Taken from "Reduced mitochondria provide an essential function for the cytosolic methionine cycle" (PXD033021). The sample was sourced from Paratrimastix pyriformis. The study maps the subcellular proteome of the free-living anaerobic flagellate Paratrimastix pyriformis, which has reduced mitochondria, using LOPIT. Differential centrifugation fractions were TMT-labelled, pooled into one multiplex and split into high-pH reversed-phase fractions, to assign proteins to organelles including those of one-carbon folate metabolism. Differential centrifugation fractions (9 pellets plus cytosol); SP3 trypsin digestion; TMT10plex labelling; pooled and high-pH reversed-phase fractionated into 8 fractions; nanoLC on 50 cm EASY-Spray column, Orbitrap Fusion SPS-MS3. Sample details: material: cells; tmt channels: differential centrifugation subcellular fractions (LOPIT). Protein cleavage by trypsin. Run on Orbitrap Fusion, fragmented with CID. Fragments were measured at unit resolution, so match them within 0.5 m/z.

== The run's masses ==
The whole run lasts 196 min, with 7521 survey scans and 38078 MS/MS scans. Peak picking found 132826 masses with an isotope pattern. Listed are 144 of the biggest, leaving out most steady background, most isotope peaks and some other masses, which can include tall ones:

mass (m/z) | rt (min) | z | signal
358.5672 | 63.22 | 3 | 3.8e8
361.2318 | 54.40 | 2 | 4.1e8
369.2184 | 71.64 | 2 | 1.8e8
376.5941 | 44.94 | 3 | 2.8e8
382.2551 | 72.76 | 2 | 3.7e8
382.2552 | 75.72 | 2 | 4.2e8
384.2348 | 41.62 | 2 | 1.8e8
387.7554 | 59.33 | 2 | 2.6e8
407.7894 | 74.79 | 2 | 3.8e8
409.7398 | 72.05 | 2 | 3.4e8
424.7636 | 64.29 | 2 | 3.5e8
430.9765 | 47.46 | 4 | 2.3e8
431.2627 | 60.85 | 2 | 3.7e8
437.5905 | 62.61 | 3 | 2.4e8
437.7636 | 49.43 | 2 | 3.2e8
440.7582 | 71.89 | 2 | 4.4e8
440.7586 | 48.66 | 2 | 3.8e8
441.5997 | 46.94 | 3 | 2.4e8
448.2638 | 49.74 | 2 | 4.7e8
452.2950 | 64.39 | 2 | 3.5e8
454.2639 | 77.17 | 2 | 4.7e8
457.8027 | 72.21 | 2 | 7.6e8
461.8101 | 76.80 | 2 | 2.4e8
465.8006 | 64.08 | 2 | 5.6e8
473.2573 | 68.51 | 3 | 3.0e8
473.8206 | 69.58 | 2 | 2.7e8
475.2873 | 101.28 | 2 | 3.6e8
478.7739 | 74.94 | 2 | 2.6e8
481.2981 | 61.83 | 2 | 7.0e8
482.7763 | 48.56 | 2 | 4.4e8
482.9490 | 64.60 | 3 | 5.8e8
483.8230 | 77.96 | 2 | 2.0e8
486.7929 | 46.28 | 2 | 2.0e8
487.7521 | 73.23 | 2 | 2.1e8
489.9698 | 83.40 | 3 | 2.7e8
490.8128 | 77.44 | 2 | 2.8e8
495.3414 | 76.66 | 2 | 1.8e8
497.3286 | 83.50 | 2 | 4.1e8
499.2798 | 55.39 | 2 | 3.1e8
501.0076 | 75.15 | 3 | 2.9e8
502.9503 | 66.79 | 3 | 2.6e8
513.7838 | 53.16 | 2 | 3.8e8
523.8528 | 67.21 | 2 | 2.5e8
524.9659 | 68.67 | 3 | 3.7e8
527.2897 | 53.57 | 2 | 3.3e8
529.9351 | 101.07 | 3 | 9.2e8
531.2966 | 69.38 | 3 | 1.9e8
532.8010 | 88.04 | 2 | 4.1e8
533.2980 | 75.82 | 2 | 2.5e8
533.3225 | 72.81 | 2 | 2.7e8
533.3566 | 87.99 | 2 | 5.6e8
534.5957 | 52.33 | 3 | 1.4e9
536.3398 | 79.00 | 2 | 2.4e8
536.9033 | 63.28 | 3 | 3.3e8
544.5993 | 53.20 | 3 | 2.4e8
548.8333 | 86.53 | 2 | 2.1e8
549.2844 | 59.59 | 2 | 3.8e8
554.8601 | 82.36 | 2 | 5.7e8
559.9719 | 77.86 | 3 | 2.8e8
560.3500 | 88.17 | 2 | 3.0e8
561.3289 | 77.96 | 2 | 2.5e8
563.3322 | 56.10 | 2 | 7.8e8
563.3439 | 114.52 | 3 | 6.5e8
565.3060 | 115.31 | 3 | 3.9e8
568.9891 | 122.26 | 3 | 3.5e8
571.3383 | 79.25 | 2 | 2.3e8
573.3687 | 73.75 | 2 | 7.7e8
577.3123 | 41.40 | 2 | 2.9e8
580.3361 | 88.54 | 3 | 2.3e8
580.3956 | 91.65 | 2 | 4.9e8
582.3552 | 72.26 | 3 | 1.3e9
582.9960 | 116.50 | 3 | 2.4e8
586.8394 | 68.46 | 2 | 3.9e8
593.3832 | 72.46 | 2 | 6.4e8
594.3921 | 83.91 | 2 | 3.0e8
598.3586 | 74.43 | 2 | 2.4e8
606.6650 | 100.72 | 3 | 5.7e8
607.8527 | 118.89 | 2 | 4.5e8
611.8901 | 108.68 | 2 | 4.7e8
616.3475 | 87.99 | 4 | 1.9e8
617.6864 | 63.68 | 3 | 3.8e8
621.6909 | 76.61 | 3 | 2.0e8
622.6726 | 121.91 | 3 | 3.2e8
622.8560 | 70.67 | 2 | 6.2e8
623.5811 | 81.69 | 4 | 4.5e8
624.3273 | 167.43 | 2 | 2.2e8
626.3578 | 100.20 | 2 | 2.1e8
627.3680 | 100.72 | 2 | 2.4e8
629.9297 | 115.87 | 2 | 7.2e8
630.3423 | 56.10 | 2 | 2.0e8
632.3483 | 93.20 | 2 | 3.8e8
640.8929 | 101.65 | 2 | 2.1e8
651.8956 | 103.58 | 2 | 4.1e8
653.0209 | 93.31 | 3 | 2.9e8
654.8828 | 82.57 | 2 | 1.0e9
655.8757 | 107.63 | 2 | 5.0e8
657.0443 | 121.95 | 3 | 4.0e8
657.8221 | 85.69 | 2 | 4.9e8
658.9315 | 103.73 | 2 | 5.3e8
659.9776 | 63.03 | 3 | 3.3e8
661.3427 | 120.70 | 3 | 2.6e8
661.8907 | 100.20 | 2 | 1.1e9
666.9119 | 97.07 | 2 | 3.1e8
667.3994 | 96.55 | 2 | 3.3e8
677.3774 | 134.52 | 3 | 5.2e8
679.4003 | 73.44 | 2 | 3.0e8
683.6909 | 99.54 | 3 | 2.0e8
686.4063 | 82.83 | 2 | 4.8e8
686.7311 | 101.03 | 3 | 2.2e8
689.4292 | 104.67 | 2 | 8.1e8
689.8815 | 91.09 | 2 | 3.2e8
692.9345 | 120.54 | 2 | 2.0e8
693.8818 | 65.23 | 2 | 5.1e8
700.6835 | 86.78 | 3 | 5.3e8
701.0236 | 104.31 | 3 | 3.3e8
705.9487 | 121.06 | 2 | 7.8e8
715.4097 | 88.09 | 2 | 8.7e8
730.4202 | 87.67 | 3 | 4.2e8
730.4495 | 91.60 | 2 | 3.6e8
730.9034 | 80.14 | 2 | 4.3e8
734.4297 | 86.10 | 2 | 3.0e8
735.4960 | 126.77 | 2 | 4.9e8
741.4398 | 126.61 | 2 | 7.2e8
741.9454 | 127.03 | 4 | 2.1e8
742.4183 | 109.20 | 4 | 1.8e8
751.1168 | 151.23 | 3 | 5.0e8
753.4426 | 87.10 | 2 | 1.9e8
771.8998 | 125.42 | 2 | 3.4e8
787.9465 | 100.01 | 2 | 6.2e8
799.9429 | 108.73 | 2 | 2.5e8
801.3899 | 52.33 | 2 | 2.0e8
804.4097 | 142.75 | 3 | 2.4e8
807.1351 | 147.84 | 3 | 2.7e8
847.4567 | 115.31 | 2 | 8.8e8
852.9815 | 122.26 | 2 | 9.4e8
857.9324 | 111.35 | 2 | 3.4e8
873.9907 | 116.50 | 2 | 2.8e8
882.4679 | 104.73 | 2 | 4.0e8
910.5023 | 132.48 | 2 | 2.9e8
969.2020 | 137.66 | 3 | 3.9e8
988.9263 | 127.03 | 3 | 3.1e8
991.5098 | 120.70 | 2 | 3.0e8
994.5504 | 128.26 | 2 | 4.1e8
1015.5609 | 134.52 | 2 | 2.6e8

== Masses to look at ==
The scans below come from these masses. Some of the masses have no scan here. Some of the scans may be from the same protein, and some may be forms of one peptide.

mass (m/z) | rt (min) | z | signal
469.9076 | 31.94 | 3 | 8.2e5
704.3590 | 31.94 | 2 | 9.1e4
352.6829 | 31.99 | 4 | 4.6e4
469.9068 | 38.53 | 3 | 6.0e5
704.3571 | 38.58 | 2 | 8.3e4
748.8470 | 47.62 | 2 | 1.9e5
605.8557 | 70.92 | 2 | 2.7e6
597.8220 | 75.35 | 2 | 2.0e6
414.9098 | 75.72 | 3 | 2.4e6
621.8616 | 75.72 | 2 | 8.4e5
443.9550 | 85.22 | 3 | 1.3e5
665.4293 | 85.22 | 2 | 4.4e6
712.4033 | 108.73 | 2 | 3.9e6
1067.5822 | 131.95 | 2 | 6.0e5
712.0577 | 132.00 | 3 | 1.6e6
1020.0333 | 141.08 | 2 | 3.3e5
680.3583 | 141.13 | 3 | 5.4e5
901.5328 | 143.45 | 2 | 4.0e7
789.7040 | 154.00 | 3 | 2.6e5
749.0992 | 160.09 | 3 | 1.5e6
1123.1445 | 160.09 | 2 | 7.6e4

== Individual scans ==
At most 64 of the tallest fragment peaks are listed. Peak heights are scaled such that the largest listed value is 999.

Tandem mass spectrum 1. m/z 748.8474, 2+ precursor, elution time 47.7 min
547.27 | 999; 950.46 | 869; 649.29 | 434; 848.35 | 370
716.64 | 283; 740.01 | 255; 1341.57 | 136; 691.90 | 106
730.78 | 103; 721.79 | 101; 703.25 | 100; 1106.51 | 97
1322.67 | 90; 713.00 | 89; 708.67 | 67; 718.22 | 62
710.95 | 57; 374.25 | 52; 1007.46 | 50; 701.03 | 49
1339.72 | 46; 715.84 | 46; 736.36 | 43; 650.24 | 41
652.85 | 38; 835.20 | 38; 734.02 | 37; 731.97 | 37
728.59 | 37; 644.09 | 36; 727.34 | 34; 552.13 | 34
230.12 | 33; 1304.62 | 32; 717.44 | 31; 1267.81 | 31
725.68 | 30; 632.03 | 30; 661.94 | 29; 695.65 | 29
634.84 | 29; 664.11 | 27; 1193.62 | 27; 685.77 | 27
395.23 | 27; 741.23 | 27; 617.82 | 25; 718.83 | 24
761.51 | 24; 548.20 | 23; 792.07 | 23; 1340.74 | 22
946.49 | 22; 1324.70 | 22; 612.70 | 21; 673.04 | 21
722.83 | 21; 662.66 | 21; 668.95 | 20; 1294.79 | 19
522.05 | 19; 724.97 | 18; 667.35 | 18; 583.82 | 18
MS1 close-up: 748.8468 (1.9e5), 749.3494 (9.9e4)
Interpretation: [+229.1629]-GSC[+57.0215]DSVDGVSER (high)
Identified fragments:
- b2, 374.25
- y5, 547.27
- y5+i, 548.20
- b4, 649.29
- b4+i, 650.24
- b5, 736.36
- p-H2O^2, 740.01
- y7, 761.51
- y8, 848.35
- y9-NH3, 946.49
- b7, 950.46
- b8, 1007.46
- b9, 1106.51
- b10, 1193.62
- b11-H2O, 1304.62
- b11, 1322.67

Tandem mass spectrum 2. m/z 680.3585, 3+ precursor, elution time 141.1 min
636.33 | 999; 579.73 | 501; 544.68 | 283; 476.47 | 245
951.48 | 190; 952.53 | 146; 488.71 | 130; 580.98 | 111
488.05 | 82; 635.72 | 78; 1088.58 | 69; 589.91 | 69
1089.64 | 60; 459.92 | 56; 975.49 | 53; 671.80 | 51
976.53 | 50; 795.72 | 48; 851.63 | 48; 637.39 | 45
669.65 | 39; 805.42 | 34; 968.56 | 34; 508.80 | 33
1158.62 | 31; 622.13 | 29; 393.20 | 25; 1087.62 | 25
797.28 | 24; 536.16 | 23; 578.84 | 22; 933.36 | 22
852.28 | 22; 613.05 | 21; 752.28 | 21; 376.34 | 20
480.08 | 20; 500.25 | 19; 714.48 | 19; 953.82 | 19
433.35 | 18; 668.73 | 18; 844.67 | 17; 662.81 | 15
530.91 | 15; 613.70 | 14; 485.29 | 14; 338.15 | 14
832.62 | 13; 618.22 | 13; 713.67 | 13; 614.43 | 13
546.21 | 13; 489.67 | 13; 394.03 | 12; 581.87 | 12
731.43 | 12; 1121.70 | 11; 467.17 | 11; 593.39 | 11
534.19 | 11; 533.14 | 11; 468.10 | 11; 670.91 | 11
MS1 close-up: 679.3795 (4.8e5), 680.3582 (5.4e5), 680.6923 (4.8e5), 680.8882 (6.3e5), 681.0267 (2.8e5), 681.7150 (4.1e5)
Interpretation: [+229.1629]-GDMGSQLGLPGLAQFYR (fairly high)
Identified fragments:
- y8^2, 476.47
- b8^2, 488.71
- b9^2, 544.68
- b6, 805.42
- b15^2, 851.63
- y8, 951.48
- y8+i, 952.53
- b8, 975.49
- b9, 1088.58
- b9+i, 1089.64

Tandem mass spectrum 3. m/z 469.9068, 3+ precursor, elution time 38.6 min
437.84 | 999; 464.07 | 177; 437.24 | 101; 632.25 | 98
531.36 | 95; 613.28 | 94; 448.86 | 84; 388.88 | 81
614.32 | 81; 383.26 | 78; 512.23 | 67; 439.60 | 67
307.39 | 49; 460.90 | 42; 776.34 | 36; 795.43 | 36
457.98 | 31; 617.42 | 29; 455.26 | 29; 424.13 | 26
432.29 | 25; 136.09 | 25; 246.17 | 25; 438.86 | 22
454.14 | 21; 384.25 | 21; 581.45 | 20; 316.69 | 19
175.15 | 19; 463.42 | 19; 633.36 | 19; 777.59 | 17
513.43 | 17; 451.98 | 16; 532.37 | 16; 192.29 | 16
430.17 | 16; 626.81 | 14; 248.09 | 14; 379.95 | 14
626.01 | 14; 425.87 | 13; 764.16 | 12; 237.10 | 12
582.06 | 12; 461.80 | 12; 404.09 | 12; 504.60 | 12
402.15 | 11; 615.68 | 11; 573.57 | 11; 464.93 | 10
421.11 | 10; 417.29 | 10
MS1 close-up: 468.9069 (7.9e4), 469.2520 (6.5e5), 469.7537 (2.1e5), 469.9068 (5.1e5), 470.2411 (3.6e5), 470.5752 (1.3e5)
Interpretation: [+229.1629]-DSVTYTEHAR (high)
Identified fragments:
- immonium Y, 136.09
- y2, 246.17
- y5^2, 307.39
- y3, 383.26
- y3+i, 384.25
- y6^2, 388.88
- b2, 432.29
- b6^2, 448.86
- p-H2O^3, 464.07
- y4, 512.23
- y4+i, 513.43
- b3, 531.36
- b3+i, 532.37
- y5, 613.28
- b9^2, 617.42
- b4, 632.25
- b4+i, 633.36
- y6, 776.34
- b5, 795.43

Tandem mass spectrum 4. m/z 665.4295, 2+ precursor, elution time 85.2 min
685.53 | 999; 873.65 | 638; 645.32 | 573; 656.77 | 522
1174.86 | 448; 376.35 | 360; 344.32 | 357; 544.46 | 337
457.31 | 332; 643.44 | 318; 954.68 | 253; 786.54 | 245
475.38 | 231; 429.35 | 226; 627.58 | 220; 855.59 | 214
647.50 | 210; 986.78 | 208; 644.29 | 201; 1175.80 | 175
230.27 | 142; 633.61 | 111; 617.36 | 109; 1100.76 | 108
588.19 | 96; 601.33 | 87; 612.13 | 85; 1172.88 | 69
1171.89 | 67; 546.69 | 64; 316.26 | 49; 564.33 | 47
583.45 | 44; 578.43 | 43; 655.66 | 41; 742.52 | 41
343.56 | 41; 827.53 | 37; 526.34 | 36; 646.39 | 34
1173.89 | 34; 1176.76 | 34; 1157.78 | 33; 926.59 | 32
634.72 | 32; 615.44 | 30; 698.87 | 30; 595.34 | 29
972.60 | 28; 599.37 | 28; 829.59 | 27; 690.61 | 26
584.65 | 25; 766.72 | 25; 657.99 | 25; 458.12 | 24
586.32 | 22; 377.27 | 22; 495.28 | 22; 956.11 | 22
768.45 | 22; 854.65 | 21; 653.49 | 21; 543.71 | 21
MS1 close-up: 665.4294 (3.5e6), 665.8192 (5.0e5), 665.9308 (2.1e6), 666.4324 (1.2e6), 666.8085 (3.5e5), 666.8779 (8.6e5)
Interpretation: [+229.1629]-NISTPIVK[+229.1629] (high)
Identified fragments:
- a1, 316.26
- b1, 344.32
- y1, 376.35
- y1+i, 377.27
- a2, 429.35
- b2, 457.31
- b2+i, 458.12
- y2, 475.38
- b3-H2O, 526.34
- b3, 544.46
- b4-H2O, 627.58
- b4, 645.32
- b4+i, 646.39
- p-H2O^2, 656.77
- y4, 685.53
- b5, 742.52
- y5, 786.54
- b6, 855.59
- y6, 873.65
- b7, 954.68
- y7, 986.78

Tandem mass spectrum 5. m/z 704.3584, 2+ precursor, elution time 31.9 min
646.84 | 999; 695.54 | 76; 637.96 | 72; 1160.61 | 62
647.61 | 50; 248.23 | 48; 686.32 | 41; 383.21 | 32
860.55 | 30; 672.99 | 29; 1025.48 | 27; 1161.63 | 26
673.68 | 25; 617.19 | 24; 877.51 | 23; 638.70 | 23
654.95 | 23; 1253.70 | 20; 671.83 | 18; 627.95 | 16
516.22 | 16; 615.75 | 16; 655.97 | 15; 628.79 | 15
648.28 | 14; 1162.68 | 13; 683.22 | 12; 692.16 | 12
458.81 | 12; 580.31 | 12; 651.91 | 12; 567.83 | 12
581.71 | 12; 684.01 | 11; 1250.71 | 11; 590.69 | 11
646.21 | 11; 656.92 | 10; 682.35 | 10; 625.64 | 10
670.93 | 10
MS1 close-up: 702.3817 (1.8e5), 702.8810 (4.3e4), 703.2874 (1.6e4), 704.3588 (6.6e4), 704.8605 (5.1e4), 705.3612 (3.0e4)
Interpretation: [+229.1629]-DSVTYTEHAR (fairly high)
Identified fragments:
- y3, 383.21
- p-H2O^2, 695.54
- y7-NH3, 860.55
- y7, 877.51
- b7, 1025.48

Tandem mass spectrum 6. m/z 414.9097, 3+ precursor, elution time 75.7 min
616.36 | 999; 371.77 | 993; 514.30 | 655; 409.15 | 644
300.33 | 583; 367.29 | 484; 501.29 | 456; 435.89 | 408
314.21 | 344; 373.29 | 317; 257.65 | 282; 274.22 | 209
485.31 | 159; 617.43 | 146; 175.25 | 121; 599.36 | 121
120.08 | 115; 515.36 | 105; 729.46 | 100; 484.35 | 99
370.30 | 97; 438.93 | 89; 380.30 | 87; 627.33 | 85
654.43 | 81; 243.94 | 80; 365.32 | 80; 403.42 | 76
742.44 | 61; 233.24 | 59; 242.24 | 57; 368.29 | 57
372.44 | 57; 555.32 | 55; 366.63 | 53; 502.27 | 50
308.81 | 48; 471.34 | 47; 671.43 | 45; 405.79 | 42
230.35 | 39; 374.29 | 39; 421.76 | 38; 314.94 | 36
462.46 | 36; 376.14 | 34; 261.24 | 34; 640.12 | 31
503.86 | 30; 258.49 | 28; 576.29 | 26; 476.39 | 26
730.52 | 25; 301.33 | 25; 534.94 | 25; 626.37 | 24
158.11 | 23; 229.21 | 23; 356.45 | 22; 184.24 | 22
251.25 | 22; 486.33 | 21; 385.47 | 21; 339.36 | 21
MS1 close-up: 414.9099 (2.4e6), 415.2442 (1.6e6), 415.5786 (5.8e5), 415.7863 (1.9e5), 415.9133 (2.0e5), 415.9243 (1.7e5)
Interpretation: [+229.1629]-HFLDQVVR (high)
Identified fragments:
- immonium F, 120.08
- y1-NH3, 158.11
- y1, 175.25
- y4^2, 251.25
- b2^2, 257.65
- y2, 274.22
- y5^2, 308.81
- b3^2, 314.21
- a1, 339.36
- y6^2, 365.32
- b1, 367.29
- b1+i, 368.29
- b4^2, 371.77
- y3, 373.29
- y3+i, 374.29
- p-H2O^3, 409.15
- b5^2, 435.89
- y7^2, 438.93
- y4-NH3, 484.35
- b6^2, 485.31
- y4, 501.29
- y4+i, 502.27
- b2, 514.30
- b2+i, 515.36
- b7^2, 534.94
- y5-NH3 or a3, 599.36
- y5, 616.36
- y5+i, 617.43
- b3, 627.33
- y6, 729.46
- y6+i, 730.52
- b4, 742.44

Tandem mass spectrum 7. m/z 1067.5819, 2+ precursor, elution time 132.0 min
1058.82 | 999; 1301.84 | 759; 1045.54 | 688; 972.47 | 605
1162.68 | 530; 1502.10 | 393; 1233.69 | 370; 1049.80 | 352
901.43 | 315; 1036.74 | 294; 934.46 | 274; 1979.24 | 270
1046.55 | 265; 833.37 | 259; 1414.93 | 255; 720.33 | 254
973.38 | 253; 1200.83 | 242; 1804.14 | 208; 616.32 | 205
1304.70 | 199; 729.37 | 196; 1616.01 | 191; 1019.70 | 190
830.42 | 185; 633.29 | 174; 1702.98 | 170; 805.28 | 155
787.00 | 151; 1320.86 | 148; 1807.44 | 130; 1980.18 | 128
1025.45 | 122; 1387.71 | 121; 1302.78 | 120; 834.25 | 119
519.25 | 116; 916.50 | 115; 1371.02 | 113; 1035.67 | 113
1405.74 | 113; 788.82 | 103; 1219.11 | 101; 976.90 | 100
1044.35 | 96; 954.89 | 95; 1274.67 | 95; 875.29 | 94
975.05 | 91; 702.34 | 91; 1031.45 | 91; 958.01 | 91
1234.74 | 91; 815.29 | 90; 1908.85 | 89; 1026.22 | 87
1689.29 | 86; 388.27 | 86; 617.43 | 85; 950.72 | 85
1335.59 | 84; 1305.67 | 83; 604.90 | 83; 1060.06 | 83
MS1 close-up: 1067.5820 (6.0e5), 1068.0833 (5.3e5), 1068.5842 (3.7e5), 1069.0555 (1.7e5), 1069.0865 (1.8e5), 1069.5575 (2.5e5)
Interpretation: [+229.1629]-TTSNSITEVAATLGIEAAR (high)
Identified fragments:
- b3, 519.25
- y6 or b4-NH3, 616.32
- b4, 633.29
- b5-H2O, 702.34
- b5, 720.33
- y7, 729.37
- b6-H2O, 815.29
- y8, 830.42
- b6, 833.37
- b6+i, 834.25
- y9, 901.43
- b7-H2O, 916.50
- b7, 934.46
- y10, 972.47
- y10+i, 973.38
- a8, 1035.67
- b8-H2O, 1045.54
- p-H2O^2, 1058.82
- b9, 1162.68
- y12, 1200.83
- b10, 1233.69
- b10+i, 1234.74
- y13, 1301.84
- y13+i, 1302.78
- b11, 1304.70
- b11+i, 1305.67
- b12-H2O, 1387.71
- b12, 1405.74
- y14, 1414.93
- y15, 1502.10
- y16, 1616.01
- y17, 1702.98
- y18, 1804.14

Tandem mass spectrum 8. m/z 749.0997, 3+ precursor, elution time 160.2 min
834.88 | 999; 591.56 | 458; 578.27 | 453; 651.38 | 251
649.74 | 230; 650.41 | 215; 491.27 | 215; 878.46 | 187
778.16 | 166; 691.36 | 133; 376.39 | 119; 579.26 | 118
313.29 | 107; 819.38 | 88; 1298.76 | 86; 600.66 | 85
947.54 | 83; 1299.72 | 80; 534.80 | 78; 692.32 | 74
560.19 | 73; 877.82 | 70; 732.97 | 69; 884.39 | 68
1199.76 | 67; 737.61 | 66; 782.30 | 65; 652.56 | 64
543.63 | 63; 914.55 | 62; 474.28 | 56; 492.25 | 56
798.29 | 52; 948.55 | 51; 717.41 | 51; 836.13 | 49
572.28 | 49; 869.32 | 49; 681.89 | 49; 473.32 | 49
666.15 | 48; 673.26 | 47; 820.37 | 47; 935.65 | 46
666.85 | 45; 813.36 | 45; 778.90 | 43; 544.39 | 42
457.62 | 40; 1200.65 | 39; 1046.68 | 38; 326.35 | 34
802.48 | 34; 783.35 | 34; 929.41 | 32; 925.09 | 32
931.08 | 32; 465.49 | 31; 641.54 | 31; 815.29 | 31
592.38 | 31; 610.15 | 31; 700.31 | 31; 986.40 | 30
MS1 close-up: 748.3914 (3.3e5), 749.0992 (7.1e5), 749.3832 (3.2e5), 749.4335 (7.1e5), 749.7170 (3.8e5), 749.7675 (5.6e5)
Interpretation: [+229.1629]-TIQNEVATLVQQLSDK[+229.1629] (high)
Identified fragments:
- y1, 376.39
- y2-H2O, 473.32
- y2, 491.27
- y2+i, 492.25
- b8-H2O^2, 534.80
- b3, 572.28
- y3, 578.27
- y3+i, 579.26
- b9-H2O^2, 591.56
- b9^2, 600.66
- b10^2, 649.74
- y4, 691.36
- y4+i, 692.32
- b12^2, 778.16
- y5-NH3, 802.48
- y5, 819.38
- y5+i, 820.37
- b13^2, 834.88
- b14^2, 878.46
- b6, 914.55
- b15^2, 935.65
- y6, 947.54
- y6+i, 948.55
- y7, 1046.68
- b9, 1199.76
- b9+i, 1200.65
- b10, 1298.76
- b10+i, 1299.72

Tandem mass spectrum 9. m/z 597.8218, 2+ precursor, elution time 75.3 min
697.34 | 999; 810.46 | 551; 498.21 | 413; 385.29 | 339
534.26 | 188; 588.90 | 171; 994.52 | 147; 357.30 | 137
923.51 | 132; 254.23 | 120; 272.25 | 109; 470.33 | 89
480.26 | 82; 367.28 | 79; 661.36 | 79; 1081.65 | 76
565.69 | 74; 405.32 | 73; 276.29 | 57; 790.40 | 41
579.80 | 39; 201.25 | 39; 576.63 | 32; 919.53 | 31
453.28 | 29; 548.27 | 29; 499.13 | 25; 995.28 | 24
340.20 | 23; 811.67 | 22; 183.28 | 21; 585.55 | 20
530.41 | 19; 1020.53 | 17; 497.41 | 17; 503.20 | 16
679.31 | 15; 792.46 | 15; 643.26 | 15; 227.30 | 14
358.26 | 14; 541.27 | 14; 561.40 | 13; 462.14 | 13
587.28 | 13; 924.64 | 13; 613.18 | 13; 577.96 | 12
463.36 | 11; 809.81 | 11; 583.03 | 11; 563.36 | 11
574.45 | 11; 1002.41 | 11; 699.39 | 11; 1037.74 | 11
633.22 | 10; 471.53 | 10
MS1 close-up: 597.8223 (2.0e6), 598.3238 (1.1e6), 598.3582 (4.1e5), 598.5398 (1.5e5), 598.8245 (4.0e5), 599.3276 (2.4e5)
Interpretation: ISALIYEETR (high)
Identified fragments:
- b2-H2O, 183.28
- b2, 201.25
- b3-H2O, 254.23
- b3, 272.25
- y2, 276.29
- y5-H2O^2, 340.20
- a4, 357.30
- b4-H2O, 367.28
- b4, 385.29
- y3, 405.32
- y7-H2O^2, 453.28
- a5, 470.33
- b5-H2O, 480.26
- y8^2 or b5, 498.21
- y4, 534.26
- p-H2O^2, 588.90
- b6, 661.36
- y5, 697.34
- b7, 790.40
- y6, 810.46
- b8, 919.53
- y7, 923.51
- y7+i, 924.64
- y8, 994.52
- b9, 1020.53
- y9, 1081.65

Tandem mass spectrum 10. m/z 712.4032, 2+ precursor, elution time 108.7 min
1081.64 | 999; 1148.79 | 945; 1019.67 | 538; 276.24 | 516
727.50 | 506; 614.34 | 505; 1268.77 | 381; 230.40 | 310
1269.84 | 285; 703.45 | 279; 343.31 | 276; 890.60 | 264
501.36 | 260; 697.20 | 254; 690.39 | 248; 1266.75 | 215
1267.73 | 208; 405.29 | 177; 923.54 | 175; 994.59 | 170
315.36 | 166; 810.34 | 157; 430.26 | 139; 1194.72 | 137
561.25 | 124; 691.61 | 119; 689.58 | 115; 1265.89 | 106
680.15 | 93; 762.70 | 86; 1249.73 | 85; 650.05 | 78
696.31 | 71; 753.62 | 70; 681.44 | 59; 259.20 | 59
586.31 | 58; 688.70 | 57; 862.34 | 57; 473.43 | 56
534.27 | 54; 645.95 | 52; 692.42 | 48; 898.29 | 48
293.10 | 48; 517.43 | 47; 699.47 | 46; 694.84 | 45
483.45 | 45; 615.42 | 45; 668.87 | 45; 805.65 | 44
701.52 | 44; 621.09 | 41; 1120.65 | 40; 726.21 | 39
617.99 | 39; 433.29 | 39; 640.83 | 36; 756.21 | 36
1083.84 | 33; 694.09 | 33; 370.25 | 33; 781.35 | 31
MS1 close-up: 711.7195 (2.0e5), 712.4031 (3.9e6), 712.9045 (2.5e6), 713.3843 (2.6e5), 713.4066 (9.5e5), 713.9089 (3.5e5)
Against scan 9, this peptide measures about 229.16 Da heavier. Shared peaks include scan 9's y2, y3, y4, y6, y7, y8 and y9. Moved by the same mass: that scan's b2 to 430.26, b3 to 501.36, b4 to 614.34, b6 to 890.60, b7 to 1019.67.
Interpretation: [+229.1629]-ISALIYEETR (high)
Identified fragments:
- y2-NH3, 259.20
- y2, 276.24
- a1, 315.36
- b1, 343.31
- y3, 405.29
- b2, 430.26
- a3, 473.43
- b3-H2O, 483.45
- b3, 501.36
- y4, 534.27
- b4, 614.34
- b4+i, 615.42
- p-H2O^2, 703.45
- b5, 727.50
- y6, 810.34
- b6, 890.60
- y7, 923.54
- y8, 994.59
- b7, 1019.67
- y9, 1081.64
- a8, 1120.65
- b8, 1148.79
- b9, 1249.73

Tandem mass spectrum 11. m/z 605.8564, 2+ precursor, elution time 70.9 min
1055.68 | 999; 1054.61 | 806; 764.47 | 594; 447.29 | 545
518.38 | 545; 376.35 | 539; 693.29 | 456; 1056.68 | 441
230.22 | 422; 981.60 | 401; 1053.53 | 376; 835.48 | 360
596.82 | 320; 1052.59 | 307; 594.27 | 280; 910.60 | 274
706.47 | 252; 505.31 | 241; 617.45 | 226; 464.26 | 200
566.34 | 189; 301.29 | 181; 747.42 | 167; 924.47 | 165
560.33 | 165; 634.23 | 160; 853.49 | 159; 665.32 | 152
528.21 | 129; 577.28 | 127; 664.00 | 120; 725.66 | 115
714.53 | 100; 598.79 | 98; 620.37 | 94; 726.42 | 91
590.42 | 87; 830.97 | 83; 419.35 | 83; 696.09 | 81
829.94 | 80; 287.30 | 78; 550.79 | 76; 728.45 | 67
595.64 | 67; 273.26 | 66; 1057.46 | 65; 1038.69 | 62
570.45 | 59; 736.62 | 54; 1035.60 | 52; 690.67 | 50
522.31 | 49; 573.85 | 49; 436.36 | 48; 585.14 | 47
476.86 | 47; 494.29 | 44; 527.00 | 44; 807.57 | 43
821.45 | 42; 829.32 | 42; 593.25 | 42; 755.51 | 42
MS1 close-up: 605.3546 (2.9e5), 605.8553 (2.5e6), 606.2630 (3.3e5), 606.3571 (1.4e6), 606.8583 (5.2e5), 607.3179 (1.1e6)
Interpretation: [+229.1629]-GC[+57.0215]FVAAK[+229.1629] (high)
Identified fragments:
- b1, 287.30
- y1, 376.35
- a2, 419.35
- y2 or b2, 447.29
- y3, 518.38
- a3, 566.34
- b3-NH3, 577.28
- b3, 594.27
- p-H2O^2, 596.82
- y4, 617.45
- b4, 693.29
- y5-NH3 or b5-NH3, 747.42
- y5, 764.47
- b6, 835.48
- y6, 924.47

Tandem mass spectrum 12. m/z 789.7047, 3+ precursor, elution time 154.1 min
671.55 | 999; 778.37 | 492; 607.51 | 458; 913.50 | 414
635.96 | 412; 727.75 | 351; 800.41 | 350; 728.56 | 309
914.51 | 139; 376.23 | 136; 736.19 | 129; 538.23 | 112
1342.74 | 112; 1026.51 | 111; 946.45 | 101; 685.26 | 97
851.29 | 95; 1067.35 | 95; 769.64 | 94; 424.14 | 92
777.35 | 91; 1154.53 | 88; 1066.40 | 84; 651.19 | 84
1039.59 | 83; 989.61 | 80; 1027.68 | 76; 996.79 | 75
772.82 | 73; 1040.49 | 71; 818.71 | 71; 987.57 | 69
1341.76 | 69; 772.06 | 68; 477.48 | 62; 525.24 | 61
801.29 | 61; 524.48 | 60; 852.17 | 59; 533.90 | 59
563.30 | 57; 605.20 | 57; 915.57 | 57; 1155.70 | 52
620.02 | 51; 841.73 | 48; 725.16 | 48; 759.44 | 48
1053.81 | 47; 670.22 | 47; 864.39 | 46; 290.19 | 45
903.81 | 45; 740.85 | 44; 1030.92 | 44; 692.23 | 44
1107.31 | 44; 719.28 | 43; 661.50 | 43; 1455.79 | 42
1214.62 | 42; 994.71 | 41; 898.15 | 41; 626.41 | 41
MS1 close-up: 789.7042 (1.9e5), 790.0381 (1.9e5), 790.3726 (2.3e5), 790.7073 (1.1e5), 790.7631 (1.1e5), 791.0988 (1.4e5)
Interpretation: [+229.1629]-AFDQC[+57.0215]SQFGAILDM[+15.9949]FTDR (high)
Identified fragments:
- y2, 290.19
- y4, 538.23
- b3, 563.30
- b8^2, 607.51
- b9^2, 635.96
- y11^2, 651.19
- b10^2, 671.55
- y5, 685.26
- b11^2, 727.75
- y6, 800.41
- y6+i, 801.29
- b5, 851.29
- b5+i, 852.17
- y7, 913.50
- y7+i, 914.51
- y8, 1026.51
- y8+i, 1027.68
- b16^2, 1039.59
- b7, 1066.40
- y10, 1154.53
- y10+i, 1155.70

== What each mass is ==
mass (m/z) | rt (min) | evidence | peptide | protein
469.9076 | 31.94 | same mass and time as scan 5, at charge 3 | [+229.1629]-DSVTYTEHAR | Histone H4 (A0ABQ8UHJ3)
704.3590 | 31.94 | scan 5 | [+229.1629]-DSVTYTEHAR | Histone H4 (A0ABQ8UHJ3)
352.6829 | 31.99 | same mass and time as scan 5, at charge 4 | [+229.1629]-DSVTYTEHAR | Histone H4 (A0ABQ8UHJ3)
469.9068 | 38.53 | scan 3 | [+229.1629]-DSVTYTEHAR | Histone H4 (A0ABQ8UHJ3)
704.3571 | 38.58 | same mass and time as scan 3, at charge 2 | [+229.1629]-DSVTYTEHAR | Histone H4 (A0ABQ8UHJ3)
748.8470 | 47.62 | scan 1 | [+229.1629]-GSC[+57.0215]DSVDGVSER | DNA-directed RNA polymerase subunit (A0ABQ8UWU1)
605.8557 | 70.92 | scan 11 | [+229.1629]-GC[+57.0215]FVAAK[+229.1629] | Pyruvate kinase (A0ABQ8UQU1)
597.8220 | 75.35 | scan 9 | ISALIYEETR | Histone H4 (A0ABQ8UHJ3)
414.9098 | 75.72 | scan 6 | [+229.1629]-HFLDQVVR | Histone H4 (A0ABQ8UHJ3)
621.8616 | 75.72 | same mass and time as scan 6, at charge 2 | [+229.1629]-HFLDQVVR | Histone H4 (A0ABQ8UHJ3)
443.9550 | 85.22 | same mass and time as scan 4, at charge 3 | [+229.1629]-NISTPIVK[+229.1629] | DNA-directed RNA polymerase subunit (A0ABQ8UWU1)
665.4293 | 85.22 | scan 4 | [+229.1629]-NISTPIVK[+229.1629] | DNA-directed RNA polymerase subunit (A0ABQ8UWU1)
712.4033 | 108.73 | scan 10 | [+229.1629]-ISALIYEETR | Histone H4 (A0ABQ8UHJ3)
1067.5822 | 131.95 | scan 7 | [+229.1629]-TTSNSITEVAATLGIEAAR | DNA-directed RNA polymerase subunit (A0ABQ8UWU1)
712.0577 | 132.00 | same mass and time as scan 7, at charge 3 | [+229.1629]-TTSNSITEVAATLGIEAAR | DNA-directed RNA polymerase subunit (A0ABQ8UWU1)
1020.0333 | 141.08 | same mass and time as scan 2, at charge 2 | [+229.1629]-GDMGSQLGLPGLAQFYR | Pyruvate kinase (A0ABQ8UQU1)
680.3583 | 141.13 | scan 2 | [+229.1629]-GDMGSQLGLPGLAQFYR | Pyruvate kinase (A0ABQ8UQU1)
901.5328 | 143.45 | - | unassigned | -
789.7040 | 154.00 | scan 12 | [+229.1629]-AFDQC[+57.0215]SQFGAILDM[+15.9949]FTDR | CDP-diacylglycerol--inositol 3-phosphatidyltransferase (A0ABQ8USD7)
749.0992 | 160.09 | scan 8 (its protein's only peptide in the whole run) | [+229.1629]-TIQNEVATLVQQLSDK[+229.1629] | Lipid-binding serum glycoprotein N-terminal domain-containing protein (A0ABQ8U3Z1) (rests on one peptide)
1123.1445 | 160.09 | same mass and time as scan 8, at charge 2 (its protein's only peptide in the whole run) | [+229.1629]-TIQNEVATLVQQLSDK[+229.1629] | Lipid-binding serum glycoprotein N-terminal domain-containing protein (A0ABQ8U3Z1) (rests on one peptide)

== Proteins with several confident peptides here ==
- Scans 1, 4 and 7: 3 peptides of DNA-directed RNA polymerase subunit (PAPYR_1199, A0ABQ8UWU1). These scans cover residues 1137-1144, 1306-1324 and 1395-1406 of its 1470 residues.
- Scans 2 and 11: 2 peptides of Pyruvate kinase (PAPYR_2886, A0ABQ8UQU1). These scans cover residues 218-224 and 249-265 of its 368 residues.
- Scans 3, 5, 6, 9 and 10: 3 peptides of Histone H4 (PAPYR_1215, A0ABQ8UHJ3). These scans cover residues 47-56 and 61-78 of its 103 residues.